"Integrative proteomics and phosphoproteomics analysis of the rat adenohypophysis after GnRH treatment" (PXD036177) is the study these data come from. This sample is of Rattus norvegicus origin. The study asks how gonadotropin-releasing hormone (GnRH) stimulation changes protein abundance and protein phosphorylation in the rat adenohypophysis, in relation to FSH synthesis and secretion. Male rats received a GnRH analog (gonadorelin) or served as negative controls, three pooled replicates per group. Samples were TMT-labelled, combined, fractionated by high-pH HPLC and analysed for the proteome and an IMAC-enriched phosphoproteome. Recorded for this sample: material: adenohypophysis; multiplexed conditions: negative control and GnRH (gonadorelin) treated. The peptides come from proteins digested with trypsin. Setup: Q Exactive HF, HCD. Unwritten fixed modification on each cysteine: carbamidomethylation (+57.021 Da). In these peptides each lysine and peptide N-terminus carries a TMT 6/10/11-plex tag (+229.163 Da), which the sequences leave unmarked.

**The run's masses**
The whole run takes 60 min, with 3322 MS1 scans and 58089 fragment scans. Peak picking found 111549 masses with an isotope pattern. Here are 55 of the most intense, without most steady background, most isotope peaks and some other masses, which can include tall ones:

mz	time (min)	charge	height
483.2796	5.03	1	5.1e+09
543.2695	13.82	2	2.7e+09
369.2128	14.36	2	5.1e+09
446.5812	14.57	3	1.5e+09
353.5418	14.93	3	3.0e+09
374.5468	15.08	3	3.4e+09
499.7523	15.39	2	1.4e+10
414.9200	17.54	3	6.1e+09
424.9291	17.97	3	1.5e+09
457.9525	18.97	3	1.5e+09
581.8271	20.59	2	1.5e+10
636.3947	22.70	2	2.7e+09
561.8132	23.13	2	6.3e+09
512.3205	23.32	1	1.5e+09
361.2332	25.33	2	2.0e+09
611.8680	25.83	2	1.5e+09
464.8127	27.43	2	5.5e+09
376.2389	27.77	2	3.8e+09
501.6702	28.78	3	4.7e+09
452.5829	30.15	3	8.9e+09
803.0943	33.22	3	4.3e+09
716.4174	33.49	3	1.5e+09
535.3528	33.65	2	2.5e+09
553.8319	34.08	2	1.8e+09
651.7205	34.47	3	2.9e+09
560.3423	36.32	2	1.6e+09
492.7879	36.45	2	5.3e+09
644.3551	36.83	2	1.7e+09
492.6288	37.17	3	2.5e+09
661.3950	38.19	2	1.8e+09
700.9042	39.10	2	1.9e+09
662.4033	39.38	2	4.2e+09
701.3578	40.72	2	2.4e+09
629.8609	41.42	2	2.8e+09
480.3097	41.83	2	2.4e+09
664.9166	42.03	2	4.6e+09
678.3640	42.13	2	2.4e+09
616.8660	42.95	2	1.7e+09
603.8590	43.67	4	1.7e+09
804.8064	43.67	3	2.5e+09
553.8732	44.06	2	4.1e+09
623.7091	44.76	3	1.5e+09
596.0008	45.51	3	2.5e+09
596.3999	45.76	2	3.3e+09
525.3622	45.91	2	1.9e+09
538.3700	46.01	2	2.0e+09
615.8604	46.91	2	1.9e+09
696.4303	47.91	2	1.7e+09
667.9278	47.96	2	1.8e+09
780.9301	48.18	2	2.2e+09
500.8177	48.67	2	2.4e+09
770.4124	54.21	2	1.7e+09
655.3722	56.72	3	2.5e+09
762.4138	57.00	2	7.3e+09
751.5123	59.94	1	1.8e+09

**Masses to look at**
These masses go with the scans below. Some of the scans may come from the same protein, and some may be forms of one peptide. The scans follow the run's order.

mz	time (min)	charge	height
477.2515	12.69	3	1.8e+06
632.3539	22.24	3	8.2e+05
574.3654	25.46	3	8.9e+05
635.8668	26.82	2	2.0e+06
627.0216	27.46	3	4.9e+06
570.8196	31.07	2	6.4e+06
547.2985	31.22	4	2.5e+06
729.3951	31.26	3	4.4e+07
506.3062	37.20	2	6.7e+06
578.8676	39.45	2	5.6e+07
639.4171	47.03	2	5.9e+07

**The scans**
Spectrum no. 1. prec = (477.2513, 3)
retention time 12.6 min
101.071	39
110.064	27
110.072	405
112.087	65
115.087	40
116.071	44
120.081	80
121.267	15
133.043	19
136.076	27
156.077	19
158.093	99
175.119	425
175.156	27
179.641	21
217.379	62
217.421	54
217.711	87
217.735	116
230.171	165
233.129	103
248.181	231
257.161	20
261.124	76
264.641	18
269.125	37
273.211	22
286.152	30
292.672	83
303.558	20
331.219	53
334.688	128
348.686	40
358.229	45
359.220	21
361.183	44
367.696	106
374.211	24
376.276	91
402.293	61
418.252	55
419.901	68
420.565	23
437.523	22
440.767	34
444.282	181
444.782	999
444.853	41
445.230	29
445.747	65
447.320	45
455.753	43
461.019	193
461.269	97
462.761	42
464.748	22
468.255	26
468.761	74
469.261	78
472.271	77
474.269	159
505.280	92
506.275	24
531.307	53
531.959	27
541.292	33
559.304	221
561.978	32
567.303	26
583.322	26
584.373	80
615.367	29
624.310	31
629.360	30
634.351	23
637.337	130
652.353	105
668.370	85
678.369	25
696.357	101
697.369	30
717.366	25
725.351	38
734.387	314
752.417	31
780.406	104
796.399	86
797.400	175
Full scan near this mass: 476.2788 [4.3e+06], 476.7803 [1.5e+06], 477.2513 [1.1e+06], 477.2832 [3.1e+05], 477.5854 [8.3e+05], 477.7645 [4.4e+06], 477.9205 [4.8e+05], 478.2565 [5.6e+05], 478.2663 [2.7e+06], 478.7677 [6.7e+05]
Identified fragments: 101.07 [immonium Q], 110.07 [immonium H], 112.09 [immonium R-NH3], 136.08 [immonium Y], 158.09 [y1-NH3], 175.12 [y1], 230.17 [cleaved tag], 348.69 [b4²⁺], 358.23 [b1], 361.18 [y3], 367.70 [y6²⁺], 444.28 [a2], 472.27 [b2], 474.27 [y4], 531.31 [a3], 541.29 [b3-H2O], 559.30 [b3], 637.34 [y5], 668.37 [a4], 696.36 [b4], 717.37 [y6-NH3], 734.39 [y6]
Rank 1: QNSHPYLADR (confidence 99%)

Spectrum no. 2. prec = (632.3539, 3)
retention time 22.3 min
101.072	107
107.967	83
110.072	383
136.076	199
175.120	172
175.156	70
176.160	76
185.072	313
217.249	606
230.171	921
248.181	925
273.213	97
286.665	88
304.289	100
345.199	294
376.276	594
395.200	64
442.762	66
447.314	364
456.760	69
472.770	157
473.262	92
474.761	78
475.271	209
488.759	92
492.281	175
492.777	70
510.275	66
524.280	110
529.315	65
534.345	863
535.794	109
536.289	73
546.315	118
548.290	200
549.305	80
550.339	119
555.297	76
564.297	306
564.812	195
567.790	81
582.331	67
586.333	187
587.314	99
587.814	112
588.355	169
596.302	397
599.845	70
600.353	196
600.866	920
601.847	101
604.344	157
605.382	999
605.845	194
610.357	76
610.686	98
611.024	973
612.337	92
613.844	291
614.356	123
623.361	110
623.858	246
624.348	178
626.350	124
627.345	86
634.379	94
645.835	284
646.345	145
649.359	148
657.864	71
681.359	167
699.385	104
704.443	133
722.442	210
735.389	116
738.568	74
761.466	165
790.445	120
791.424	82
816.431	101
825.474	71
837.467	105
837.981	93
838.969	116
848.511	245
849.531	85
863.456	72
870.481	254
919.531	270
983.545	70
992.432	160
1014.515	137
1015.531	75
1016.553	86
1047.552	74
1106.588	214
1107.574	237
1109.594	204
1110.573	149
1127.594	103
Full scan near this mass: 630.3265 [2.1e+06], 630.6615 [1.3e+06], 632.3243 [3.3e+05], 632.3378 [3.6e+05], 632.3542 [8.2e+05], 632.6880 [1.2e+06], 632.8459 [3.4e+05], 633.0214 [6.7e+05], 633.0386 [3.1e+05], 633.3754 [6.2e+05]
Identified fragments: 230.17 [cleaved tag], 376.28 [y1], 447.31 [y2], 488.76 [b6²⁺], 524.28 [b7²⁺], 534.35 [y3], 567.79 [b8²⁺], 588.36 [y4-NH3], 596.30 [b9²⁺], 605.38 [y4], 611.02 [p-CH4SO³⁺], 626.35 [p-H2O³⁺], 645.84 [b10²⁺], 681.36 [b11²⁺], 704.44 [y5], 761.47 [y6], 848.51 [y7], 919.53 [y8], 983.55 [b7-CH4SO], 1047.55 [b7], 1127.59 [b9-CH4SO]
Rank 1: RM(ox)ENSLASGVASAK (confidence 99%)

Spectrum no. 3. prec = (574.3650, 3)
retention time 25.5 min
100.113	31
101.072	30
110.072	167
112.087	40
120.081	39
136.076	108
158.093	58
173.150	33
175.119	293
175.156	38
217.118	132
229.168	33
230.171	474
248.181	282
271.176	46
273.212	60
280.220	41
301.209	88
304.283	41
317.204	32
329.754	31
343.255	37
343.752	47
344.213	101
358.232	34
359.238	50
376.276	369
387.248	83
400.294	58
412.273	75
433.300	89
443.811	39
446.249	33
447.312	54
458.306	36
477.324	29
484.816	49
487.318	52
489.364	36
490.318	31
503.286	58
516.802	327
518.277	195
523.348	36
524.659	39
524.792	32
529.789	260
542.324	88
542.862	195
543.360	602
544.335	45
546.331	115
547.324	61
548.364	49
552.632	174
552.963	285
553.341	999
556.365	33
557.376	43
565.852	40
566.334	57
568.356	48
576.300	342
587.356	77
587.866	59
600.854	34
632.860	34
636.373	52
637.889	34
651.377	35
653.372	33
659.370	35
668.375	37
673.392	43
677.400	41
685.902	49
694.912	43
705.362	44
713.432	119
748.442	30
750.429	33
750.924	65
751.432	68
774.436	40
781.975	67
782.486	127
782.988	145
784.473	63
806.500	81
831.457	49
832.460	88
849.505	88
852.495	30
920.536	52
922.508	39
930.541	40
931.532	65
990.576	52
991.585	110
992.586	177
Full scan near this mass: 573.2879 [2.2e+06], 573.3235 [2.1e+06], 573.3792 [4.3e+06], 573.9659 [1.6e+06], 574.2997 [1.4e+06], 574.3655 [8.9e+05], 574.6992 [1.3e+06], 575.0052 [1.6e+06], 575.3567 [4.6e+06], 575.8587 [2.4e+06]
Identified fragments: 230.17 [cleaved tag], 343.75 [b2²⁺], 376.28 [y1], 400.29 [b3²⁺], 443.81 [b4²⁺], 447.31 [y2], 487.32 [b5²⁺], 548.36 [y3], 568.36 [p-H2O³⁺], 587.36 [b7²⁺], 637.89 [b8²⁺], 677.40 [y4], 748.44 [y5], 922.51 [y7]
Rank 1: KVLSSAETAK (confidence 90%)

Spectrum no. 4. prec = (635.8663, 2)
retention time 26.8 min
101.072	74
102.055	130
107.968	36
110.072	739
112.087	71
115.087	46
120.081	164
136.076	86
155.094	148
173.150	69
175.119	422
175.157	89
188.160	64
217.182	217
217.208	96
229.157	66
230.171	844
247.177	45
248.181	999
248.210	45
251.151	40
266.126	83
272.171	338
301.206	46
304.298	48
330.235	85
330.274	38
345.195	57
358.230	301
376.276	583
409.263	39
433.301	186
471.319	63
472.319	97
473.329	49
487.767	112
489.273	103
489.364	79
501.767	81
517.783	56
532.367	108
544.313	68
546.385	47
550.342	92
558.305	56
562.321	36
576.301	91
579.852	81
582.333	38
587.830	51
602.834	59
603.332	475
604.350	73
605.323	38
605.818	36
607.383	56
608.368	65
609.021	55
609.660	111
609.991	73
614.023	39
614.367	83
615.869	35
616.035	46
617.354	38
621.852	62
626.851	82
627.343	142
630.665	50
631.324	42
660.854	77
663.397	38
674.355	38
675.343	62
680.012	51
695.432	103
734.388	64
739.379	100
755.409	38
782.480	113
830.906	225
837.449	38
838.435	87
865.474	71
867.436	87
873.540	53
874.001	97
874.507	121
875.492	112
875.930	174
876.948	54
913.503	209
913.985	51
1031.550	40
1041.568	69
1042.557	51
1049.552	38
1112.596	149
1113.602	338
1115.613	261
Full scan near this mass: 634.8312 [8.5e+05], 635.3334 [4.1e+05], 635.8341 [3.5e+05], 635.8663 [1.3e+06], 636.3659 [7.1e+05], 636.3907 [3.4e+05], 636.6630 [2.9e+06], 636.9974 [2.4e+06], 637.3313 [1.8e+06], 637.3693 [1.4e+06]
Identified fragments: 101.07 [immonium Q], 136.08 [immonium Y], 230.17 [cleaved tag], 330.24 [a1], 358.23 [b1], 376.28 [y1], 433.30 [y2], 489.27 [b2], 532.37 [y3], 576.30 [b3], 695.43 [y4], 838.44 [b5], 913.50 [y6]
Rank 1: QMSYVGK (confidence 99%)

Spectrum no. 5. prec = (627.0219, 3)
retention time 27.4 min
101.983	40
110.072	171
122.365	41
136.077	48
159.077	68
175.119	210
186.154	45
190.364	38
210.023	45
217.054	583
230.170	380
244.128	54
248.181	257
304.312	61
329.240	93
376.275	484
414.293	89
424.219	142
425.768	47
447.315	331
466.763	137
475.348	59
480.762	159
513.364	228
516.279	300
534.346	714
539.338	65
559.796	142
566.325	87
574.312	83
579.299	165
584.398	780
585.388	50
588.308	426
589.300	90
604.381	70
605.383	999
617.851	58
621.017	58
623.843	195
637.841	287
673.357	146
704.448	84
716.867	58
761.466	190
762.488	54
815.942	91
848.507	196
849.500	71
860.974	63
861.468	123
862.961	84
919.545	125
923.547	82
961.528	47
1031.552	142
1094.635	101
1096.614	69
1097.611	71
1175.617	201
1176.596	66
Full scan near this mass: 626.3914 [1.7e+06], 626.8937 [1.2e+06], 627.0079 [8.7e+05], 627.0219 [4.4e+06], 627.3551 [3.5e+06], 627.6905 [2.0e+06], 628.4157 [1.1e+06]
Relative to scan 2, the neutral mass is about 16.00 Da lighter. The peaks in common include that scan's y1, y2, y3, y4, y5, y6, y7 and y8. Moved by the same mass, divided by the ion's charge: scan 2's b6²⁺ to 480.76, b7 to 1031.55, b7²⁺ to 516.28, b8²⁺ to 559.80, b9²⁺ to 588.31.
Identified fragments: 159.08 [int(AS)], 230.17 [cleaved tag], 244.13 [int(SGV)], 376.28 [y1], 424.22 [b5²⁺], 447.32 [y2], 480.76 [b6²⁺], 516.28 [b7²⁺], 534.35 [y3], 559.80 [b8²⁺], 579.30 [b9-H2O²⁺], 588.31 [b9²⁺], 605.38 [y4], 621.02 [p-H2O³⁺], 637.84 [b10²⁺], 673.36 [b11²⁺], 704.45 [y5], 716.87 [b12²⁺], 761.47 [y6], 848.51 [y7], 919.55 [y8], 1031.55 [b7], 1175.62 [b9]
Rank 1: RMENSLASGVASAK (confidence 99%)

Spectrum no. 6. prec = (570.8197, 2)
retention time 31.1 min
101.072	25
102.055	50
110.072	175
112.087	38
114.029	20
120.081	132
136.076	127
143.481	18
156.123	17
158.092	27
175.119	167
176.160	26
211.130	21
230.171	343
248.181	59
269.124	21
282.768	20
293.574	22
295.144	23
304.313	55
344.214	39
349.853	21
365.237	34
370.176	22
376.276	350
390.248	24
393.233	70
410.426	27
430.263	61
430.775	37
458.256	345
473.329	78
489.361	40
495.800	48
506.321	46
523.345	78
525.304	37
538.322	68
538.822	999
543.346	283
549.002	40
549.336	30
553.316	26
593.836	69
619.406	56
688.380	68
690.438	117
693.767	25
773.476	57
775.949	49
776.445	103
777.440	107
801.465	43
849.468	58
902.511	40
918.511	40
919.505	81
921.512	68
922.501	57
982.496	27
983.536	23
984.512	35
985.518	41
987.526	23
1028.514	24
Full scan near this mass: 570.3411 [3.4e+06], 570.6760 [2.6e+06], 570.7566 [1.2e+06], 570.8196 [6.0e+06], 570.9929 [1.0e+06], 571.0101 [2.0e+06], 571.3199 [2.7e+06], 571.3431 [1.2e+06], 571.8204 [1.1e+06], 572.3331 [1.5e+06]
Identified fragments: 102.06 [immonium E], 112.09 [immonium R-NH3], 136.08 [immonium Y], 158.09 [y1-NH3], 175.12 [y1], 230.17 [cleaved tag], 365.24 [a1], 393.23 [b1], 506.32 [b2], 538.82 [p-CH4SO²⁺], 619.41 [b3], 690.44 [b4], 773.48 [b5-CH4SO]
Rank 1: YLLAM(ox)ER (confidence 90%)

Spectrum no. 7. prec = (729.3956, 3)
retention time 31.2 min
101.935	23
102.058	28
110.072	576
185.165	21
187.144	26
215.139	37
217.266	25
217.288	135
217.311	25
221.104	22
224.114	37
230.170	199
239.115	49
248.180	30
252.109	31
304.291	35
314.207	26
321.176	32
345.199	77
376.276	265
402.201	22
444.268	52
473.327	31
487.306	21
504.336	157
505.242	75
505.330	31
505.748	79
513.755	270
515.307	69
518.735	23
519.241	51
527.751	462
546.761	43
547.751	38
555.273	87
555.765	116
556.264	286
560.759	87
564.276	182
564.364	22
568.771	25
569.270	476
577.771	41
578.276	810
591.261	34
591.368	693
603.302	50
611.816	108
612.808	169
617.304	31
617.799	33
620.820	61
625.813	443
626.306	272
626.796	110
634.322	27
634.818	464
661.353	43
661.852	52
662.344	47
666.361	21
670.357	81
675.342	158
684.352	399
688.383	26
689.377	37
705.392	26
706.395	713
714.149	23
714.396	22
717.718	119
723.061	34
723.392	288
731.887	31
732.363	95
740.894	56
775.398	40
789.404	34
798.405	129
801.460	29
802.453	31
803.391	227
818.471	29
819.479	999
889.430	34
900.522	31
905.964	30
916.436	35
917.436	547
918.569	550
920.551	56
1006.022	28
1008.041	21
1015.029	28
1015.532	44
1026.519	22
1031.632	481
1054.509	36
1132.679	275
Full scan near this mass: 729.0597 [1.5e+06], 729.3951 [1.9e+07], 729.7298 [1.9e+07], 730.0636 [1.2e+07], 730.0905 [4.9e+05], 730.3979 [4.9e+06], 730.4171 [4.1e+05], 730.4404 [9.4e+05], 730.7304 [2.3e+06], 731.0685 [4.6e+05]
Identified fragments: 110.07 [immonium H], 187.14 [int(TL-CO)], 215.14 [int(TL)], 221.10 [int(HT-H2O)], 224.11 [int(NH-CO)], 230.17 [cleaved tag], 239.12 [int(HT)], 252.11 [int(NH)], 314.21 [int(TLV)], 345.20 [b1], 376.28 [y1], 444.27 [b2], 487.31 [a3], 504.34 [y2], 515.31 [b3], 519.24 [b8-NH3²⁺], 527.75 [b8²⁺], 569.27 [b9-H2O²⁺], 578.28 [b9²⁺], 591.37 [y3], 625.81 [b10-H2O²⁺], 626.31 [b10-NH3²⁺], 634.82 [b10²⁺], 684.35 [b11²⁺], 688.38 [y4-H2O], 706.40 [y4], 723.39 [p-H2O³⁺], 731.89 [b12-H2O²⁺], 732.36 [b5], 740.89 [b12²⁺], 775.40 [a6], 789.40 [b13-H2O²⁺], 798.41 [b13²⁺], 802.45 [y5-NH3], 803.39 [b6], 819.48 [y5], 917.44 [b7], 1031.63 [y7], 1132.68 [y8]
Rank 1: DVACGANHTLVLDSQK (confidence 99%)

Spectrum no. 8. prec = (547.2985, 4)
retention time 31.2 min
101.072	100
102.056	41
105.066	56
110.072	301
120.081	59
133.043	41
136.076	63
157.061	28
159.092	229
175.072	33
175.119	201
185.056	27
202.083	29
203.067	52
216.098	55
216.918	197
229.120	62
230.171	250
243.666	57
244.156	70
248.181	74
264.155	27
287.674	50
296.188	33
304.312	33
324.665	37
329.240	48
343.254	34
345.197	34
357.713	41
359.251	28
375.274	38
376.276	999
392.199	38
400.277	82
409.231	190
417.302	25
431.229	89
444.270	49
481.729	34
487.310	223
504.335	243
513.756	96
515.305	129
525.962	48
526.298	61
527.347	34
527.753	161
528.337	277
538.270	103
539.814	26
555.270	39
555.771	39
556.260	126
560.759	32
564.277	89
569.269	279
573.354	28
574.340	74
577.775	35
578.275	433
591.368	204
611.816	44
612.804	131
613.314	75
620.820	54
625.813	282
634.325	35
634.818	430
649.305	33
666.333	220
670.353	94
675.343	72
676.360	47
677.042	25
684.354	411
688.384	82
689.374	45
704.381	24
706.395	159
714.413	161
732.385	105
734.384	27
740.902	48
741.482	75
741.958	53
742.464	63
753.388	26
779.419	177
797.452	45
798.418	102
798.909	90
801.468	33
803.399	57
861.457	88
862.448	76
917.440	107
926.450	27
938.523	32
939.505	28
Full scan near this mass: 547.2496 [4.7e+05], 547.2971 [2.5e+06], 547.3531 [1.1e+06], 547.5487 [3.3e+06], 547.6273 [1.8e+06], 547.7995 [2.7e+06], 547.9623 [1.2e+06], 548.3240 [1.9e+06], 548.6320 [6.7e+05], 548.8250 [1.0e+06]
Same neutral mass as scan 7, at another charge and at about the same time. Recurring here: that scan's b10²⁺, b11²⁺, b12²⁺, b13²⁺, y1, y2, y3 and y4.
Identified fragments: 101.07 [immonium Q], 110.07 [immonium H], 133.04 [immonium C(cam)], 175.07 [int(DS-CO)], 185.06 [int(DS-H2O)], 203.07 [int(DS)], 216.10 [int(SQ)], 229.12 [int(LD)], 230.17 [cleaved tag], 244.16 [y2-NH3²⁺], 287.67 [y3-NH3²⁺], 296.19 [y3²⁺], 345.20 [b1], 359.25 [y1-NH3], 376.28 [y1], 444.27 [b2], 487.31 [a3], 504.34 [y2], 515.31 [b3], 527.75 [b8²⁺], 569.27 [b9-H2O²⁺], 573.35 [y3-H2O], 574.34 [y3-NH3], 578.28 [b9²⁺], 591.37 [y3], 625.81 [b10-H2O²⁺], 634.82 [b10²⁺], 675.34 [b4], 684.35 [b11²⁺], 688.38 [y4-H2O], 689.37 [y4-NH3], 706.40 [y4], 732.39 [b12-NH3²⁺], 740.90 [b12²⁺], 798.42 [b13²⁺], 801.47 [y5-H2O], 803.40 [b6], 917.44 [b7]
Rank 1: DVACGANHTLVLDSQK (confidence 99%)
Probable second peptide in the scan: VAQWM(ox)IQEPHR (3+), giving 175.12 [y1], 400.28 [b2], 409.23 [y3], 528.34 [b3], 666.33 [y5], 714.41 [b4], 779.42 [y6], 861.46 [b5], 926.45 [y7]

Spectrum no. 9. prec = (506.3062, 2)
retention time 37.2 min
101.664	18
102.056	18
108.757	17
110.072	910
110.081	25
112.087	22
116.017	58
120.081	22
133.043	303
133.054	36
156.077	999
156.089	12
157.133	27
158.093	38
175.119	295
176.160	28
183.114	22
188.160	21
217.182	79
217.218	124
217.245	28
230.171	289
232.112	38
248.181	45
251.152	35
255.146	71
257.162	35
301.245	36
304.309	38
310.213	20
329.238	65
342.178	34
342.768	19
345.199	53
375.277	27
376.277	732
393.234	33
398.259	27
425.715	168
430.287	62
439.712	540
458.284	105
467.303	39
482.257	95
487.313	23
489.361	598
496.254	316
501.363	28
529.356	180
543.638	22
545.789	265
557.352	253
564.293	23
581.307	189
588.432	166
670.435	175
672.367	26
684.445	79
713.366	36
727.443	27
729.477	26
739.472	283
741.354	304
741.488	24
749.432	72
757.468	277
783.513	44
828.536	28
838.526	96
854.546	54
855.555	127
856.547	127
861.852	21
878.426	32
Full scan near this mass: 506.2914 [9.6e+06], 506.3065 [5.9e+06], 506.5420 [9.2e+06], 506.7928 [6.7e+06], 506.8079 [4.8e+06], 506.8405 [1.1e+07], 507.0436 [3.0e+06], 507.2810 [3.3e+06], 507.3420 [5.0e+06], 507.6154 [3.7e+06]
Identified fragments: 110.07 [immonium H], 156.08 [y1], 230.17 [cleaved tag], 255.15 [y2], 342.18 [y3], 345.20 [b1], 430.29 [a2], 458.28 [b2], 529.36 [a3], 557.35 [b3], 670.44 [b4], 729.48 [a5], 757.47 [b5], 838.53 [b6-H2O], 856.55 [b6]
Rank 1: DLVLSVH (confidence 98%)

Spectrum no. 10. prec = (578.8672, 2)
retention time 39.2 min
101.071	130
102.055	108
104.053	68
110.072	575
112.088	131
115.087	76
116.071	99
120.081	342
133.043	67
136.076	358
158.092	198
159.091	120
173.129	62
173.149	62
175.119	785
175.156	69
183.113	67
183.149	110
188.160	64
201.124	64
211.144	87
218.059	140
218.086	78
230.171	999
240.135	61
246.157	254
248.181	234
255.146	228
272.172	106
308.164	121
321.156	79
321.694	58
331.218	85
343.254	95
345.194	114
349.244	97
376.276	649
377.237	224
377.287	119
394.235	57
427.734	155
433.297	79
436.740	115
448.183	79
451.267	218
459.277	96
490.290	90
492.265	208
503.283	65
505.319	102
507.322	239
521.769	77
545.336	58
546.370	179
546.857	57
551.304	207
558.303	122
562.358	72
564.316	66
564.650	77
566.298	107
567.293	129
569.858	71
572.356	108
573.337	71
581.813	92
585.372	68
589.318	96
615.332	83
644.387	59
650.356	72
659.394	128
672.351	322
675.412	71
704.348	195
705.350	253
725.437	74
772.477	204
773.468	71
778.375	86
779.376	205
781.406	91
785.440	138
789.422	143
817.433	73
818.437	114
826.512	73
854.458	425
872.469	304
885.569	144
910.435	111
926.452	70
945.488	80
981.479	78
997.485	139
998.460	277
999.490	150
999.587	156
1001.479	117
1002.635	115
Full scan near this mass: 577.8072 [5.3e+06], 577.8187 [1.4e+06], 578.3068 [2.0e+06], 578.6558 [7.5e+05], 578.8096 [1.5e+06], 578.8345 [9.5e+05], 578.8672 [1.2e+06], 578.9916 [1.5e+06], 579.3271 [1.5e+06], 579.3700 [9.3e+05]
Identified fragments: 101.07 [immonium Q], 112.09 [immonium R-NH3], 158.09 [y1-NH3], 175.12 [y1], 230.17 [cleaved tag], 255.15 [y2-NH3], 272.17 [y2], 331.22 [b1], 459.28 [b2], 569.86 [p-H2O²⁺], 572.36 [b3], 585.37 [y5], 659.39 [b4], 772.48 [b5], 826.51 [y7], 885.57 [b6]
Rank 1: TQLSLLPR (confidence 99%)
Probable second peptide in the scan: FPDDLYR (2+), giving 451.27 [y3], 566.30 [y4], 589.32 [b3], 704.35 [b4], 778.38 [y6], 817.43 [b5]

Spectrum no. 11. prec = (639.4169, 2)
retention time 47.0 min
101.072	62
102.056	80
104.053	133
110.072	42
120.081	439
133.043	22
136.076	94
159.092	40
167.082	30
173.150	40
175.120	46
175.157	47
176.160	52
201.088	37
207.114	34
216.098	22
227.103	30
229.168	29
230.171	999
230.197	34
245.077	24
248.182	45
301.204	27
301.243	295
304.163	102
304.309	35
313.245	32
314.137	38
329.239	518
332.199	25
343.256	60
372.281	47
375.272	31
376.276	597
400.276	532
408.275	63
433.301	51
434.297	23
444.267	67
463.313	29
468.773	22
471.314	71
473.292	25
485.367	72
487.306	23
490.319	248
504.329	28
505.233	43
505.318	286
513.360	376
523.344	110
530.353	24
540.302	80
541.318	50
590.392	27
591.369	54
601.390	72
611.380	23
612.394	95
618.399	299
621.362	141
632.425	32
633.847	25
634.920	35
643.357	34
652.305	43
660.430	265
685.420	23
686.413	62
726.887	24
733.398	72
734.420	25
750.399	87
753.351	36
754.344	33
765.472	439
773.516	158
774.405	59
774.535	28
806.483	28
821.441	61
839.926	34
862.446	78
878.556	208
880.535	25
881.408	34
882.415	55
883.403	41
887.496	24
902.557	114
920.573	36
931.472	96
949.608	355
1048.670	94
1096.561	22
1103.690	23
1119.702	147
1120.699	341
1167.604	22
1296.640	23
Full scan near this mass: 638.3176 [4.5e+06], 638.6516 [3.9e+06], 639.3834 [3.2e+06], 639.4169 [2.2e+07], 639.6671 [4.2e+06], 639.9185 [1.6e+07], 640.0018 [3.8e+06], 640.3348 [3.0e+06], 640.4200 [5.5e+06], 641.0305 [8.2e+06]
Identified fragments: 102.06 [immonium E], 120.08 [immonium F], 230.17 [cleaved tag], 301.24 [a1], 329.24 [b1], 332.20 [int(AIF)], 372.28 [a2], 376.28 [y1], 400.28 [b2], 485.37 [a3], 487.31 [y2-H2O], 505.32 [y2], 513.36 [b3], 618.40 [y3], 660.43 [b4], 765.47 [y4], 773.52 [b5], 878.56 [y5], 902.56 [b6]
Rank 1: VAIFIEK (confidence 99%)

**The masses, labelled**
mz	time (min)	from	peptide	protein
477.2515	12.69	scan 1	QNSHPYLADR	Rbm7
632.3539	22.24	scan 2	RM(ox)ENSLASGVASAK	Sart3
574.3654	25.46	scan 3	KVLSSAETAK	Sart3
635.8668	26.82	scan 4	QMSYVGK	Rbm7
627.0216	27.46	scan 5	RMENSLASGVASAK	Sart3
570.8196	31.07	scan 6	YLLAM(ox)ER	Sart3
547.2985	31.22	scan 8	DVACGANHTLVLDSQK	Rcc2
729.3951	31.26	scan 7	DVACGANHTLVLDSQK	Rcc2
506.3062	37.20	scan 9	DLVLSVH	Sart3
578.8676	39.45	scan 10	TQLSLLPR	Sart3
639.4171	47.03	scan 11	VAIFIEK	Rcc2

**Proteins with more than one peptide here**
- Scans 1 and 4: 2 peptides of RNA binding motif protein 7 (Rbm7, A0A8I6ACC7). These scans cover residues 234-240 and 282-291 of its 346 residues.
- Scans 2, 3, 5, 6, 9 and 10: 5 peptides of Spliceosome associated factor 3, U4/U6 recycling protein (Sart3, D3ZAS8). These scans cover residues 37-46, 379-385, 402-408, 663-676 and 927-934 of its 978 residues.
- Scans 7, 8 and 11: 2 peptides of Protein RCC2 (Rcc2, F1LVV4). These scans cover residues 310-316 and 332-347 of its 520 residues.